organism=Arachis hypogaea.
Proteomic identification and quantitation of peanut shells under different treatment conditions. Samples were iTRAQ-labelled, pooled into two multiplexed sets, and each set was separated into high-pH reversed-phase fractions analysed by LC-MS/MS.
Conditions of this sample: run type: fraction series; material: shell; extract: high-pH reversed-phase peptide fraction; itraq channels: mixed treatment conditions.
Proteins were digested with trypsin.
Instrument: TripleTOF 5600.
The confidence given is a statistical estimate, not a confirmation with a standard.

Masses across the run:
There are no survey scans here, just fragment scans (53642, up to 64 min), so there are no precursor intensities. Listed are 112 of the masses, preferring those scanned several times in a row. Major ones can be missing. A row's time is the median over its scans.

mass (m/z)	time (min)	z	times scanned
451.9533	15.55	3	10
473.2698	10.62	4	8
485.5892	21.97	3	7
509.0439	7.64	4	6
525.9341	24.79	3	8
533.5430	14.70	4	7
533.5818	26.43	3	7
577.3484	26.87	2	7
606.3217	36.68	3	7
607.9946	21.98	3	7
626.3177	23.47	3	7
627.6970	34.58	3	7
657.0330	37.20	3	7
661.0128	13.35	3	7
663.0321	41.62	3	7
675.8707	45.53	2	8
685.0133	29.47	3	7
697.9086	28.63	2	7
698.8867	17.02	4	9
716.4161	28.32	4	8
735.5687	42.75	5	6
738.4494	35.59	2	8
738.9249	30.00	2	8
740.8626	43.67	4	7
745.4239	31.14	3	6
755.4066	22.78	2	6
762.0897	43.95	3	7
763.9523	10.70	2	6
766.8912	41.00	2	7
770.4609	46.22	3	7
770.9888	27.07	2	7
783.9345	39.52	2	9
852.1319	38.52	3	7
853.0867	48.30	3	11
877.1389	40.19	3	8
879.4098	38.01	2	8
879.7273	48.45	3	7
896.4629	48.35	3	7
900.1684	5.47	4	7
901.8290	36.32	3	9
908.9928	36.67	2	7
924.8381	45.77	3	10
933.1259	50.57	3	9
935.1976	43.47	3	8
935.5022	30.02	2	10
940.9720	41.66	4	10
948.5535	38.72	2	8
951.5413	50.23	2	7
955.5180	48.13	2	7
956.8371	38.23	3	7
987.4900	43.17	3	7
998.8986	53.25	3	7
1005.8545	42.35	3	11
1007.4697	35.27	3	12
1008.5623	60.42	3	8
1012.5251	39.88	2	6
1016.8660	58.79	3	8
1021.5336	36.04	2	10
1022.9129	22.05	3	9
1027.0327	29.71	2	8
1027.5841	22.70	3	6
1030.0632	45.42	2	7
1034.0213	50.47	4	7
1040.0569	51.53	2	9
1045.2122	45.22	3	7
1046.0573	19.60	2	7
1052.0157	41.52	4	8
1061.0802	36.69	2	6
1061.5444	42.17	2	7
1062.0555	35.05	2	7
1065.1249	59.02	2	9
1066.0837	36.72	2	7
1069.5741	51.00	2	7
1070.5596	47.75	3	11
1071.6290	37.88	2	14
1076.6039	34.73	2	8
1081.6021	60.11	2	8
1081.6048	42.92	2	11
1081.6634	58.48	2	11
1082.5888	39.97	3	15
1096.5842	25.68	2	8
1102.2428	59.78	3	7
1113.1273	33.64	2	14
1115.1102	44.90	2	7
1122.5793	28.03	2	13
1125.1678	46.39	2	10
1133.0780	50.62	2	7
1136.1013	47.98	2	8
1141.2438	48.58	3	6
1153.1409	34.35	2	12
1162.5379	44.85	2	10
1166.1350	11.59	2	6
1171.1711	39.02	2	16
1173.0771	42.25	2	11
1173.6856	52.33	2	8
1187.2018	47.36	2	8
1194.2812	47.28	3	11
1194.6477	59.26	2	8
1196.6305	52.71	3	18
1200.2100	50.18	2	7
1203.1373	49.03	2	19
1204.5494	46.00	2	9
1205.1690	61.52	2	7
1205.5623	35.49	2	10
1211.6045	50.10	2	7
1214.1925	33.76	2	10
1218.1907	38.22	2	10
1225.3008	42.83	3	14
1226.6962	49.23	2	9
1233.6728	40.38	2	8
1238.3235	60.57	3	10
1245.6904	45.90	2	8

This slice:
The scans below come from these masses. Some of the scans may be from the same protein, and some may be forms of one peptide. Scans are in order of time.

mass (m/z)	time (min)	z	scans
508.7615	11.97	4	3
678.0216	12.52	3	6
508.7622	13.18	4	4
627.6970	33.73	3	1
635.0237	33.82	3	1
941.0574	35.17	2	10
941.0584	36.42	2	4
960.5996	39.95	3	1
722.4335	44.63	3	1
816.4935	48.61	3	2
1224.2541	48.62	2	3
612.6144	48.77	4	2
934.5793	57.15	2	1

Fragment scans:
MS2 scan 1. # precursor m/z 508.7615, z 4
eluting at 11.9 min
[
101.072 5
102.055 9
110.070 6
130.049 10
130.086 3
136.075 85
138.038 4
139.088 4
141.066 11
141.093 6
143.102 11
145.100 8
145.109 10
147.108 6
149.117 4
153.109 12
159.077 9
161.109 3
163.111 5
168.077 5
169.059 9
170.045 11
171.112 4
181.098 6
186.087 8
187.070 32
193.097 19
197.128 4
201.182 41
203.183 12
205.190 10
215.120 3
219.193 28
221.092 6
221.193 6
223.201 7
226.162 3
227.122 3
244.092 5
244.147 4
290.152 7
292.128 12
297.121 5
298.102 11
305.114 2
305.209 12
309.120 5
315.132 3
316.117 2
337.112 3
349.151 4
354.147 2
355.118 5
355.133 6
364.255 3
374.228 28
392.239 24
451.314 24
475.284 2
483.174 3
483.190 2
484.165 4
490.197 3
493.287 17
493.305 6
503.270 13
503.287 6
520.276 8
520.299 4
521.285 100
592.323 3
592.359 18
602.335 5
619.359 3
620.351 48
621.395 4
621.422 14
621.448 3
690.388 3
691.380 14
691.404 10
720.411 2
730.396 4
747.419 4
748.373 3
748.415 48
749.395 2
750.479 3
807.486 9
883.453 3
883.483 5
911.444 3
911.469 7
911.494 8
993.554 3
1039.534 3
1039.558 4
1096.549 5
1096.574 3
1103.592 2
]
First choice: [iTRAQ8plex]-SEVAGYQGEGELGK[iTRAQ8plex]
Assignment confidence: very strong, 99%
Fragment ions:
Imm-Q 101.072
Imm-E 102.055
Imm-Y 136.075
GE-28 internal 159.077
GE-18 internal 169.059
VA internal 171.112
QG internal 186.087
GE internal 187.070
GY-28 internal 193.097
GY internal 221.092
y1^2+ 226.162
GEG internal 244.092
YQ internal 292.128
QGE-18 internal 297.121
tag ion 305.209
QGE internal 315.132
GYQ internal 349.151
a1 364.255
b1 392.239
y1 451.314
a2 493.287
b2-18 503.270
b2 521.285
a3 592.359
b3-18 602.335
b3 620.351
y3 621.422
b4 691.404
b5-18 730.396
b5 748.415
y4 750.479
y5 807.486
a6 883.483
b6 911.469
y7 993.554
b7 1039.534
b8 1096.549
y8-18 1103.592

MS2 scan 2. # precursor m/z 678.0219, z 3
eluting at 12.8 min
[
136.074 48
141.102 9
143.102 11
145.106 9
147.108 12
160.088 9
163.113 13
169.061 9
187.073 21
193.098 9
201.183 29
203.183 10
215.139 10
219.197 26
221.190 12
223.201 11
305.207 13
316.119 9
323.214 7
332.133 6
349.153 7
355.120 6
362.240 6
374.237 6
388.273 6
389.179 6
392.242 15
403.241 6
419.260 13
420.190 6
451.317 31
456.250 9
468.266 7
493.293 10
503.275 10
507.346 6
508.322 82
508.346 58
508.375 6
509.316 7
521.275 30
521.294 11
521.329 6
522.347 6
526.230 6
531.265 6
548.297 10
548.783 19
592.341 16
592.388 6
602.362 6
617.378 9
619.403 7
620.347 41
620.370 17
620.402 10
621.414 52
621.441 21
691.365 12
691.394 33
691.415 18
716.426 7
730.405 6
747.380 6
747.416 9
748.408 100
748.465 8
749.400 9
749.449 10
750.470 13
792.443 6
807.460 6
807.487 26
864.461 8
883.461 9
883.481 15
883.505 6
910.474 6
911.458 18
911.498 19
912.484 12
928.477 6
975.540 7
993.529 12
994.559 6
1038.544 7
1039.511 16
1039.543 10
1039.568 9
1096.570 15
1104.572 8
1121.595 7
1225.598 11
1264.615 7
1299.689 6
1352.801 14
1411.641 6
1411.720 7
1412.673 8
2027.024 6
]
Same neutral mass as scan 1, in a different charge state. Recurring here: that scan's b4, b5, b7, b8, y1, y3, y4 and y5.
First choice: [iTRAQ8plex]-SEVAGYQGEGELGK[iTRAQ8plex]
Assignment confidence: very strong, 99%
Fragment ions:
Imm-Y 136.074
b1 392.242
AGYQ internal 420.190
y1 451.317
a2 493.293
b2-18 503.275
y2 508.346
b2 521.294
b3 620.347
y3 621.414
b4 691.394
b5-18 730.405
b5 748.408
y4 750.470
y5 807.487
y7-18 975.540
b7 1039.543
b8 1096.570
y8-17 1104.572
y8 1121.595
b9 1225.598
b10-18 1264.615
b11 1411.641

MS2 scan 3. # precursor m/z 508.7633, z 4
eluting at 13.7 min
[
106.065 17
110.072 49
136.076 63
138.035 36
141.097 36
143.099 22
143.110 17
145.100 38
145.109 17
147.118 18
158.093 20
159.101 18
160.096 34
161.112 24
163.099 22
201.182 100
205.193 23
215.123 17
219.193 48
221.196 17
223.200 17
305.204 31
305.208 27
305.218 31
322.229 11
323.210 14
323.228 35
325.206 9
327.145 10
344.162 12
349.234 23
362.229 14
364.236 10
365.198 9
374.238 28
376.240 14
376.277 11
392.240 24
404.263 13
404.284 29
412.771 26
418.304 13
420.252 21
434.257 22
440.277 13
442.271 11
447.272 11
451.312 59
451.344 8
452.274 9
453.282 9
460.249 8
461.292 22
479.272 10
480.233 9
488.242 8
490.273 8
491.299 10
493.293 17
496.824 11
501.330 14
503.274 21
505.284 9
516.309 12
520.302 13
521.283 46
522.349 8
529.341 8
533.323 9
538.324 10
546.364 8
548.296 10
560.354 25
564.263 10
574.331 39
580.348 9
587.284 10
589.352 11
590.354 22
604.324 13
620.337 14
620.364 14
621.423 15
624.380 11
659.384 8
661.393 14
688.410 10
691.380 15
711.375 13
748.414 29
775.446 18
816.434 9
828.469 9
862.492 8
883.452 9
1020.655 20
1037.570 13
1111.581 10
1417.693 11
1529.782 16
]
The same precursor as scan 1, but 2 min later. The peaks in common include scan 1's b1, b2, b3, b5, y1 and y3.
First choice: [iTRAQ8plex]-SEVAGYQGEGELGK[iTRAQ8plex]
Assignment confidence: very strong, 99%
Fragment ions:
Imm-Y 136.076
tag ion 305.208
b1 392.240
y1 451.312
y6-17^2+ 460.249
a2 493.293
b2-18 503.274
b2 521.283
b3 620.364
y3 621.423
b4 691.380
b5 748.414

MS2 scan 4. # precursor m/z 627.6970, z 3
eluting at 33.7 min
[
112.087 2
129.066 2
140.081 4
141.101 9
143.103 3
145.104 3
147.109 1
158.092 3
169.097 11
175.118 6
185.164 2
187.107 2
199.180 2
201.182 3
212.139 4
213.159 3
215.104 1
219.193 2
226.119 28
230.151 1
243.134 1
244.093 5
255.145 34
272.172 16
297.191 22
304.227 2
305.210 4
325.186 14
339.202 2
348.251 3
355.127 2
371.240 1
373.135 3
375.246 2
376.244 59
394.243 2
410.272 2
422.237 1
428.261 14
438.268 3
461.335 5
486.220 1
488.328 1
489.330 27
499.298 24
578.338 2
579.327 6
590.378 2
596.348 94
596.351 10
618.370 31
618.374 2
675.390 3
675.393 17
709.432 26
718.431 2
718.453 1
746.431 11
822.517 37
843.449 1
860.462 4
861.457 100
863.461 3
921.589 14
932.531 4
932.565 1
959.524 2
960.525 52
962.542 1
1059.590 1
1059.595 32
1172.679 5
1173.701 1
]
First choice: [iTRAQ8plex]-ALEGADVVIIPAGVPR
Assignment confidence: very strong, 99%
Fragment ions:
Imm-R-17 112.087
GA internal 129.066
PA-28 internal 141.101
y1-17 158.092
PA internal 169.097
y1 175.118
VI-28 internal 185.164
DV-28 internal 187.107
VI internal 213.159
DV internal 215.104
PAG internal 226.119
LE internal 243.134
GAD internal 244.093
y2-17 255.145
y2 272.172
tag ion 305.210
PAGV internal 325.186
IPAG internal 339.202
a1 348.251
y3 371.240
EGAD internal 373.135
b1 376.244
PAGVP internal 422.237
y4 428.261
a2 461.335
b2 489.330
y5 499.298
y6-17 579.327
a3 590.378
y6 596.351
b3 618.374
b4 675.393
y7 709.432
b5 746.431
y8 822.517
b6-18 843.449
b6 861.457
y9 921.589
a7 932.531
b7 960.525
b8 1059.595
b9 1172.679

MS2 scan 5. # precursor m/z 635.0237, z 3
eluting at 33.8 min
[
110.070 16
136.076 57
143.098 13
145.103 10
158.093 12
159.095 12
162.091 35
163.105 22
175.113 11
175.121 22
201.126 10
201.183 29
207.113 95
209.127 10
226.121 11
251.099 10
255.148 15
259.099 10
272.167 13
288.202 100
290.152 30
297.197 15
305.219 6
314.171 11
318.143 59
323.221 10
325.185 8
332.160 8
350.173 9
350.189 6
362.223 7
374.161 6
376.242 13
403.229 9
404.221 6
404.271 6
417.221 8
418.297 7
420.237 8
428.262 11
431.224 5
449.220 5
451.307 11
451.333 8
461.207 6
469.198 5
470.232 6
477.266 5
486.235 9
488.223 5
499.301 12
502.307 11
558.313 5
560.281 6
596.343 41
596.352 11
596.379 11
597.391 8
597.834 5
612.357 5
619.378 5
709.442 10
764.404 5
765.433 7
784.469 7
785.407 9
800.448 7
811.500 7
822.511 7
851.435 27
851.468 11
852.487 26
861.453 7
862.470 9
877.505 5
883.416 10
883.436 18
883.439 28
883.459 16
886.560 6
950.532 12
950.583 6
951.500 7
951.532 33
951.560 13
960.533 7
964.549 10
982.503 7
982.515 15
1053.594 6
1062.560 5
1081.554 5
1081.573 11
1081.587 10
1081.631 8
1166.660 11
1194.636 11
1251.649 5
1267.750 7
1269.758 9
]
First choice: [iTRAQ8plex]-ALEGADVVIIPAGVPR + a sodium ion in place of a proton (+21.982 Da) (site open)
Assignment confidence: weak, 40%
Fragment ions:
y1-17 158.093
y1 175.121
y2-17 255.148
y2 272.167
y4 428.262
y5 499.301
y6 596.352
a3 612.357
y7 709.442
y8 822.511
b6 883.439
b7 982.515
a8 1053.594
b8 1081.587

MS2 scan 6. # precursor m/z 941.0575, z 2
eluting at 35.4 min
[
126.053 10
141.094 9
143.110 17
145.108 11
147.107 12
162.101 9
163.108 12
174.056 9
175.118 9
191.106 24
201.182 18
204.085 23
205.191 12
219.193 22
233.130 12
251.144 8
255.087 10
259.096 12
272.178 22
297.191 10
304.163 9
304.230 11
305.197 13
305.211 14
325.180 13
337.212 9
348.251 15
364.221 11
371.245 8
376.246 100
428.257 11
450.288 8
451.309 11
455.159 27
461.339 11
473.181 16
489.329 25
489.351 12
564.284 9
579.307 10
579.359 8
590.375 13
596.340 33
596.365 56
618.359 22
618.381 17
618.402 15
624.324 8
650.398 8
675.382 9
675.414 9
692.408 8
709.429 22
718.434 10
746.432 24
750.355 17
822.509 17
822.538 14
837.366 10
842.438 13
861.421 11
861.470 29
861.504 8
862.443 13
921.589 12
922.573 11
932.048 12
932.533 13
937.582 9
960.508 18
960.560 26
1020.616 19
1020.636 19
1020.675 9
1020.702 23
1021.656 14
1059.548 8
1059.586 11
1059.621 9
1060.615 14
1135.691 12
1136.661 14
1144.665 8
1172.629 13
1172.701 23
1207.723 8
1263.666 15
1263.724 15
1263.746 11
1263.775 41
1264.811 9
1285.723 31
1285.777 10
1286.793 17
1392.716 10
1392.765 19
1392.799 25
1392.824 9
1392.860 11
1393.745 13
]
Same neutral mass as scan 4, at another charge, but 2 min later. Recurring here: scan 4's b9, y1, y3, y4, y6, y7, y8 and y9.
First choice: [iTRAQ8plex]-ALEGADVVIIPAGVPR
Assignment confidence: very strong, 99%
Fragment ions:
y1 175.118
tag ion 305.211
a1 348.251
y3 371.245
b1 376.246
y4 428.257
a2 461.339
b2 489.329
a3 590.375
y6 596.340
b3 618.381
y7-17 692.408
y7 709.429
b5 746.432
y8 822.509
b6 861.470
y9 921.589
p-18^2+ 932.048
p-17^2+ 932.533
y10 1020.675
b8 1059.586
y11 1135.691
b9 1172.701
y13 1263.746
b10 1285.777
y14 1392.799

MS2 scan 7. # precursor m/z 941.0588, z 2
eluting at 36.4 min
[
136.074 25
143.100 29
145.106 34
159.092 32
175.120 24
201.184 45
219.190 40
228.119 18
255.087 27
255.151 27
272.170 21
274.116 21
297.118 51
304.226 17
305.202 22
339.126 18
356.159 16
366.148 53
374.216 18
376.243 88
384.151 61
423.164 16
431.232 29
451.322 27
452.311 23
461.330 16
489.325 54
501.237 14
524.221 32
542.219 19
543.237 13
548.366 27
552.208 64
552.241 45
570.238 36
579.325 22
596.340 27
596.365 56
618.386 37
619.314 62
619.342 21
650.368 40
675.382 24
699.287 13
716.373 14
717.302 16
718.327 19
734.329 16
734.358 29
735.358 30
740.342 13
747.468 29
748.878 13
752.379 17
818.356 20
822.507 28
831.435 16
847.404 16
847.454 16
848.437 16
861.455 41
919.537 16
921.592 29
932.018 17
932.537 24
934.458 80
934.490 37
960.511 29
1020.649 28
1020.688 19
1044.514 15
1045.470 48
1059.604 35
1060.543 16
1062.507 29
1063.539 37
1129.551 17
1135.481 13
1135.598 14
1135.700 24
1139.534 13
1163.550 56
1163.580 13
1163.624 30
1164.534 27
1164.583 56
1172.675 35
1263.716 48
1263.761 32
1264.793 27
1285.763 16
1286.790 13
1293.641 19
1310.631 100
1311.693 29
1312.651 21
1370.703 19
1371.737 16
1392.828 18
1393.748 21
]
Same precursor as scan 6. The peaks in common include that scan's b9, b10, y1, y6, y8, y9, y11 and y13.
First choice: [iTRAQ8plex]-ALEGADVVIIPAGVPR
Assignment confidence: very strong, 99%
Fragment ions:
y1 175.120
y2 272.170
b1 376.243
a2 461.330
b2 489.325
y6-17 579.325
y6 596.340
b3 618.386
b4 675.382
y8 822.507
b6 861.455
y9 921.592
p-17^2+ 932.537
b7 960.511
y10 1020.649
b8 1059.604
y11 1135.700
b9 1172.675
y13 1263.761
b10 1285.763

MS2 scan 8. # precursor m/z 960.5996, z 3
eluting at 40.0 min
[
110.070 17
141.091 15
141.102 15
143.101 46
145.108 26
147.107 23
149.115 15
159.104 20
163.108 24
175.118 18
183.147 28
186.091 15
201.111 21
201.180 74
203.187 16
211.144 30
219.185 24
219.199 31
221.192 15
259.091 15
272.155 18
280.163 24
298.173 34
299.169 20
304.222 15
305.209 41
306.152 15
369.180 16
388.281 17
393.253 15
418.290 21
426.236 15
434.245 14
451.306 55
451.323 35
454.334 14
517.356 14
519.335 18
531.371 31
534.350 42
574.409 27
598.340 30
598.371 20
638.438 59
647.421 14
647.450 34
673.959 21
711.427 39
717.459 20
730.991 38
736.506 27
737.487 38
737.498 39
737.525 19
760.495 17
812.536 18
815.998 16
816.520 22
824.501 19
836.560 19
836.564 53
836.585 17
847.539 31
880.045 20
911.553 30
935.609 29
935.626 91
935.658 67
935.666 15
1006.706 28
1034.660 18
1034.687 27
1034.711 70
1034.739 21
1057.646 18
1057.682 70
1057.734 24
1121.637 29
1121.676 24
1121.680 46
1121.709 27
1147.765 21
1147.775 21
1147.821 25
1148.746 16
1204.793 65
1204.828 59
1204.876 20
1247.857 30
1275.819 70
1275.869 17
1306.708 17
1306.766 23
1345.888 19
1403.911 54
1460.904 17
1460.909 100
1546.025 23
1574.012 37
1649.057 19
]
First choice: [iTRAQ8plex]-K[iTRAQ8plex]VVVLGAAGGIGQPLSLLM[Oxidation]K[iTRAQ8plex]
Assignment confidence: very strong, 99%
Fragment ions:
QPLS internal 426.236
y1 451.323
b5^2+ 574.409
b7^2+ 638.438
b8^2+ 673.959
y3 711.427
b1 737.525
b2 836.585
b13^2+ 880.045
y5 911.553
b3 935.658
b4 1034.711
y7 1121.680
b5 1147.821
b6 1204.828
b7 1275.869
y9 1306.766
b9 1403.911
b11 1574.012

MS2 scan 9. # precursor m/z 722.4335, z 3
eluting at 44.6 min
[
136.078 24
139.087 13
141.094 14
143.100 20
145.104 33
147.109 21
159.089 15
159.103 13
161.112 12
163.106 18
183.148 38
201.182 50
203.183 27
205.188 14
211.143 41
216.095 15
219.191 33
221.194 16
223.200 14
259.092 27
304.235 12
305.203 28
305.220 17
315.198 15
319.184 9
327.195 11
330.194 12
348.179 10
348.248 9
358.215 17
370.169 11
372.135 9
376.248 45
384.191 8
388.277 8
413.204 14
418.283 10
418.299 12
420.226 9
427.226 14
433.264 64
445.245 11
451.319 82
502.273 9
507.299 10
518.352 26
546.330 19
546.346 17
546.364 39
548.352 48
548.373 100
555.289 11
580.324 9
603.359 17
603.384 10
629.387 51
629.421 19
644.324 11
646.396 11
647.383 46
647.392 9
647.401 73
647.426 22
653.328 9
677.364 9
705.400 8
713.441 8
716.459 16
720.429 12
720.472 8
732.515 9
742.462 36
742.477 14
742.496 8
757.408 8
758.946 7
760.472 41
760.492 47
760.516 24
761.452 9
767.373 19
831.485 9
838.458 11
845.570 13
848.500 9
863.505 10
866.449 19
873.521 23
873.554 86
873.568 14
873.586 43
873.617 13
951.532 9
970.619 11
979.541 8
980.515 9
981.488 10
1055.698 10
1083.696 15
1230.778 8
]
First choice: [iTRAQ8plex]-AGITILPLFSQATPK[iTRAQ8plex]
Assignment confidence: very strong, 99%
Fragment ions:
a1 348.248
b1 376.248
b2 433.264
PLFS internal 445.245
y1 451.319
a3 518.352
b3 546.364
y2 548.373
b4-18 629.387
b4 647.401
b5-18 742.477
b5 760.492
y5-17 831.485
a6 845.570
y5 848.500
b6 873.568
b7 970.619
b8 1083.696
b9 1230.778

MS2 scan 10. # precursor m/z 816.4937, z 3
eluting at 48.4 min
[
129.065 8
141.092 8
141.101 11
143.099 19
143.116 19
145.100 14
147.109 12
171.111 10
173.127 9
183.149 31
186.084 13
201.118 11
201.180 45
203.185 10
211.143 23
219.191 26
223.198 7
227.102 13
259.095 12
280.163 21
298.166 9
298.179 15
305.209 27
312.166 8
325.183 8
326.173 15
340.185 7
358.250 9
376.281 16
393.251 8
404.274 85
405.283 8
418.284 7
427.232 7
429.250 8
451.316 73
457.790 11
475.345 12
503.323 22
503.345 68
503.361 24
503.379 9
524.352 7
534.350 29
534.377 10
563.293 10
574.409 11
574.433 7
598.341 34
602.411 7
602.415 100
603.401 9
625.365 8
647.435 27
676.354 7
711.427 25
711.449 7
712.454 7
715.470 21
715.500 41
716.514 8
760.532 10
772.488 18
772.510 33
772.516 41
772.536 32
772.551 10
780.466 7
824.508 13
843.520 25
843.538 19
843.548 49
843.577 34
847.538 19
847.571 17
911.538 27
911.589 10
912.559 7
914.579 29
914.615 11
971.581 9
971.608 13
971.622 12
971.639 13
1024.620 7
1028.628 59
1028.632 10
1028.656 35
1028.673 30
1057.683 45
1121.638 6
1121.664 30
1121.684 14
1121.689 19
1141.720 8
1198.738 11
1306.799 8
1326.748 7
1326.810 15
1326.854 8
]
Against scan 8, the neutral mass is about 432.32 Da lighter. Shared peaks include that scan's y1, y3, y5 and y7. Shifted by that mass: scan 8's b2 to 404.274 (b1 here), b3 to 503.345 (b2 here), b5 to 715.500 (b4 here), b6 to 772.516 (b5 here), b7 to 843.548 (b6 here).
First choice: [iTRAQ8plex]-VVVLGAAGGIGQPLSLLM[Oxidation]K[iTRAQ8plex]
Assignment confidence: very strong, 99%
Fragment ions:
AGG internal 186.084
tag ion 305.209
a1 376.281
b1 404.274
y1 451.316
a2 475.345
b2 503.345
y2-64 534.350
a3 574.433
y2 598.341
b3 602.415
y8^2+ 625.365
y3-64 647.435
y3 711.427
b4 715.500
b5 772.516
y4 824.508
b6 843.548
y5 911.538
b7 914.615
b8 971.622
y6 1024.620
b9 1028.632
y7-64 1057.683
y7 1121.689
b10 1141.720
b11 1198.738
b12 1326.810

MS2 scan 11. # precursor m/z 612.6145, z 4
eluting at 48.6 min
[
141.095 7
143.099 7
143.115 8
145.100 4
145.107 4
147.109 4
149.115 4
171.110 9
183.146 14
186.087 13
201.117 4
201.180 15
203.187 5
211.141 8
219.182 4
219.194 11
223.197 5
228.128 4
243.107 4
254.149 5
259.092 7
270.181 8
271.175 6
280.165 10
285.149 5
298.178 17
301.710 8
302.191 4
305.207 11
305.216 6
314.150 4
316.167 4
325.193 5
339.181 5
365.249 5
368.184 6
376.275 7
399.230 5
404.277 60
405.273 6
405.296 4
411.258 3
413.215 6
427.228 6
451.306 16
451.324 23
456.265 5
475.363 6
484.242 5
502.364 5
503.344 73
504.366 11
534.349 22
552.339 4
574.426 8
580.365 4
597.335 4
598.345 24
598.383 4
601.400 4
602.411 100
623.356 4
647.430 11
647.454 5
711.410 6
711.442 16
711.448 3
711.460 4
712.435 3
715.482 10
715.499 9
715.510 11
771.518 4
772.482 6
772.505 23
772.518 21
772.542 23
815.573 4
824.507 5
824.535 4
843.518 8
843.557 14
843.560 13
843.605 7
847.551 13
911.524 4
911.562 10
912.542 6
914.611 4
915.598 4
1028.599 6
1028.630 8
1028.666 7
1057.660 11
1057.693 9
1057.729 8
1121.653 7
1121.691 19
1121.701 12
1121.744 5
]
The same neutral mass as scan 10, in a different charge state and at about the same time. The peaks in common include scan 10's b5, b6, b7, b9, y1, y2, y3 and y7.
First choice: [iTRAQ8plex]-VVVLGAAGGIGQPLSLLM[Oxidation]K[iTRAQ8plex]
Assignment confidence: very strong, 99%
Fragment ions:
AGG internal 186.087
VLG internal 270.181
PLS-18 internal 280.165
PLS internal 298.178
b1 404.277
PLSL internal 411.258
y1 451.324
a2 475.363
b2 503.344
y7-18^2+ 552.339
a3 574.426
y2 598.345
b3 602.411
y3 711.442
b4 715.499
b5 772.518
y4 824.535
b6 843.560
y5-64 847.551
y5 911.562
b7 914.611
b9 1028.630
y7-64 1057.693
y7 1121.691

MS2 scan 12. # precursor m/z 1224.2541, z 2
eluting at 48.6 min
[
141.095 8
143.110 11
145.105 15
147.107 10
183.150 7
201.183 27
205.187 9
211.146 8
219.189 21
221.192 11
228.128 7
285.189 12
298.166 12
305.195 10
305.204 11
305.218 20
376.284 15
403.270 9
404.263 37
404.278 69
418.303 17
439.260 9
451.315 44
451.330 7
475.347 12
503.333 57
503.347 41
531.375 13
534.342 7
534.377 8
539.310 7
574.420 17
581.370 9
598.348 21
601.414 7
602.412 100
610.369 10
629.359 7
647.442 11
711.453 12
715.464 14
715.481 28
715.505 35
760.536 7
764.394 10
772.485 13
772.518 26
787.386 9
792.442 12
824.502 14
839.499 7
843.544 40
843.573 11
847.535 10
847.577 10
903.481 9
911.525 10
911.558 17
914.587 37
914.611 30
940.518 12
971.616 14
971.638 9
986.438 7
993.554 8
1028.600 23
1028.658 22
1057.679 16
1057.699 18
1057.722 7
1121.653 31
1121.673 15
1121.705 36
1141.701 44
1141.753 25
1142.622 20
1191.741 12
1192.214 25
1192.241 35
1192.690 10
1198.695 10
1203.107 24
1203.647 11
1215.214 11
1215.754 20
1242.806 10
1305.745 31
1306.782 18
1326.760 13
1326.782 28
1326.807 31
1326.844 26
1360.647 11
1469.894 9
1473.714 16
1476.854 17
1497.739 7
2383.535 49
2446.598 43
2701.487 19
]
The same neutral mass as scan 10, in a different charge state and at about the same time. Shared peaks include scan 10's b4, b5, b8, b12, y1, y2, y5 and y7.
First choice: [iTRAQ8plex]-VVVLGAAGGIGQPLSLLM[Oxidation]K[iTRAQ8plex]
Assignment confidence: very strong, 99%
Fragment ions:
a1 376.284
b1 404.278
y1 451.315
a2 475.347
b2 503.347
a3 574.420
y2 598.348
b3 602.412
y3-64 647.442
b4 715.505
b5 772.518
b6 843.573
y5 911.558
b7 914.587
b8 971.616
b9 1028.658
y7 1121.705
p-64^2+ 1192.241
p-17^2+ 1215.754
y9 1306.782
b12 1326.807
y12-64 1469.894
y11 1476.854

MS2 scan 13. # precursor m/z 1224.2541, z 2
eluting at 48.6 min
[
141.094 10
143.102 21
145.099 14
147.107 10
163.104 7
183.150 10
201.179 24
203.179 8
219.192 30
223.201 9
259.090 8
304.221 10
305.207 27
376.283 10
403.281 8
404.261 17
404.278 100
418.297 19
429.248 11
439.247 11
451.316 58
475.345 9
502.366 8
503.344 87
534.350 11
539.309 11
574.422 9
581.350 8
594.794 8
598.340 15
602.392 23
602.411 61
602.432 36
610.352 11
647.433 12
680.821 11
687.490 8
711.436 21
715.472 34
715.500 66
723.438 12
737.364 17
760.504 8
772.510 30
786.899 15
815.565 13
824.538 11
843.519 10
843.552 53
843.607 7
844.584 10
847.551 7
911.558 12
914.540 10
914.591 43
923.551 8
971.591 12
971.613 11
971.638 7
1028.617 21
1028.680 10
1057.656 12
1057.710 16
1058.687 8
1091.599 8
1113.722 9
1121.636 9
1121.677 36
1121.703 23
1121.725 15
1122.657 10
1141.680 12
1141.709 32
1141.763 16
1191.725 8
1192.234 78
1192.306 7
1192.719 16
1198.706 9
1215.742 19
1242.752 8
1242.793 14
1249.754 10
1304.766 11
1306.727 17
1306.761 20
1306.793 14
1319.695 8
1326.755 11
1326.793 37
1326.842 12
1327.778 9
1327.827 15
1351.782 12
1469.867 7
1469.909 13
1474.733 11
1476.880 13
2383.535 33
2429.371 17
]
The same precursor as scan 12 and at about the same time. Recurring here: that scan's b8, b12, y1, y2, y5, y7, y9 and y11.
First choice: [iTRAQ8plex]-VVVLGAAGGIGQPLSLLM[Oxidation]K[iTRAQ8plex]
Assignment confidence: very strong, 99%
Fragment ions:
a1 376.283
b1 404.278
y1 451.316
a2 475.345
b2 503.344
y2-64 534.350
a3 574.422
y2 598.340
b3 602.411
y3-64 647.433
y3 711.436
b4 715.500
b5 772.510
a6 815.565
y4 824.538
b6 843.552
y5-64 847.551
y5 911.558
y16-18^2+ 914.540
b7 914.591
y16^2+ 923.551
b8 971.613
b9 1028.617
a10 1113.722
y7 1121.703
b10 1141.709
p-64^2+ 1192.234
p-17^2+ 1215.742
y8 1249.754
y9 1306.761
b12 1326.793
y11 1476.880

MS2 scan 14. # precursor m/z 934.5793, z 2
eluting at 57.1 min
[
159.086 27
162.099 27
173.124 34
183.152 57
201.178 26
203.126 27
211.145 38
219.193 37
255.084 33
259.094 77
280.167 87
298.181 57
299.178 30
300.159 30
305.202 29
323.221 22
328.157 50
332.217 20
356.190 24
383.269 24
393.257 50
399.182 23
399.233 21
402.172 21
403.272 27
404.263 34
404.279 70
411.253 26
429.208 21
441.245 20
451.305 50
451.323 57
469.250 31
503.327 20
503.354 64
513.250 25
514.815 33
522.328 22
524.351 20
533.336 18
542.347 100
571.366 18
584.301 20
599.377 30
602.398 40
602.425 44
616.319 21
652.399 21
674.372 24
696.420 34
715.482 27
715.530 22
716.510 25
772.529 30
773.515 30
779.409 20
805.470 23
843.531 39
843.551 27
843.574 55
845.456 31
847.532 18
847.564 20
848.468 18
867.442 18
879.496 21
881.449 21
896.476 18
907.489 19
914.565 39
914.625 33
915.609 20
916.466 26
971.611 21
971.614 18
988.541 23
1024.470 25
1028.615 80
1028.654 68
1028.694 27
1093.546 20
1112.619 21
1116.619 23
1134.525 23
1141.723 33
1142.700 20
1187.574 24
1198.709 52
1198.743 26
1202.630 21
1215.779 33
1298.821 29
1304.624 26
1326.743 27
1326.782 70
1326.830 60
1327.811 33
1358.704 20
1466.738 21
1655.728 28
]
Against scan 11, this peptide measures about 579.28 Da lighter. Shared peaks include that scan's b1, b2, b3, b5 and b6.
First choice: [iTRAQ8plex]-VVVLGAAGGIGQPLSLL
Assignment confidence: very strong, 99%
Fragment ions:
y3 332.217
b1 404.279
b2 503.354
y5-18 524.351
y5 542.347
b3 602.425
y6-18 652.399
b5 772.529
b6 843.551
b8 971.614
b9 1028.654
b10 1141.723
b11 1198.743
b12 1326.782

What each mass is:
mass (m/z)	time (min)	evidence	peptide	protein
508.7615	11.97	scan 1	[iTRAQ8plex]-SEVAGYQGEGELGK[iTRAQ8plex]	Malate dehydrogenase (A0A445A3S6)
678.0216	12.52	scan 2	[iTRAQ8plex]-SEVAGYQGEGELGK[iTRAQ8plex]	Malate dehydrogenase (A0A445A3S6)
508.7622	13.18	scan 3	[iTRAQ8plex]-SEVAGYQGEGELGK[iTRAQ8plex]	Malate dehydrogenase (A0A445A3S6)
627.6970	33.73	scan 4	[iTRAQ8plex]-ALEGADVVIIPAGVPR	Malate dehydrogenase (A0A445A3S6)
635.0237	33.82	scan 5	[iTRAQ8plex]-ALEGADVVIIPAGVPR with a sodium ion in place of a proton (+21.982 Da); the site is not settled (only a guess)	Malate dehydrogenase (A0A445A3S6), if the peptide is right
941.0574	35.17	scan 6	[iTRAQ8plex]-ALEGADVVIIPAGVPR	Malate dehydrogenase (A0A445A3S6)
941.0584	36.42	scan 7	[iTRAQ8plex]-ALEGADVVIIPAGVPR	Malate dehydrogenase (A0A445A3S6)
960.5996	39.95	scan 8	[iTRAQ8plex]-K[iTRAQ8plex]VVVLGAAGGIGQPLSLLM[Oxidation]K[iTRAQ8plex]	Malate dehydrogenase (A0A445A3S6)
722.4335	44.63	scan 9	[iTRAQ8plex]-AGITILPLFSQATPK[iTRAQ8plex]	Malate dehydrogenase (A0A445A3S6)
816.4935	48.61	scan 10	[iTRAQ8plex]-VVVLGAAGGIGQPLSLLM[Oxidation]K[iTRAQ8plex]	Malate dehydrogenase (A0A445A3S6)
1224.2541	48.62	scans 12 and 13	[iTRAQ8plex]-VVVLGAAGGIGQPLSLLM[Oxidation]K[iTRAQ8plex]	Malate dehydrogenase (A0A445A3S6)
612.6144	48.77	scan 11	[iTRAQ8plex]-VVVLGAAGGIGQPLSLLM[Oxidation]K[iTRAQ8plex]	Malate dehydrogenase (A0A445A3S6)
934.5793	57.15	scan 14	[iTRAQ8plex]-VVVLGAAGGIGQPLSLL	Malate dehydrogenase (A0A445A3S6)

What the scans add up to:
- Scans 1, 2, 3, 4, 6, 7, 8, 9, 10, 11, 12, 13 and 14: 6 peptides of Malate dehydrogenase (Ahy_B03g066347, A0A445A3S6). These scans cover residues 35-54, 84-113 and 210-224 of its 345 residues. Scan 5 may belong here too.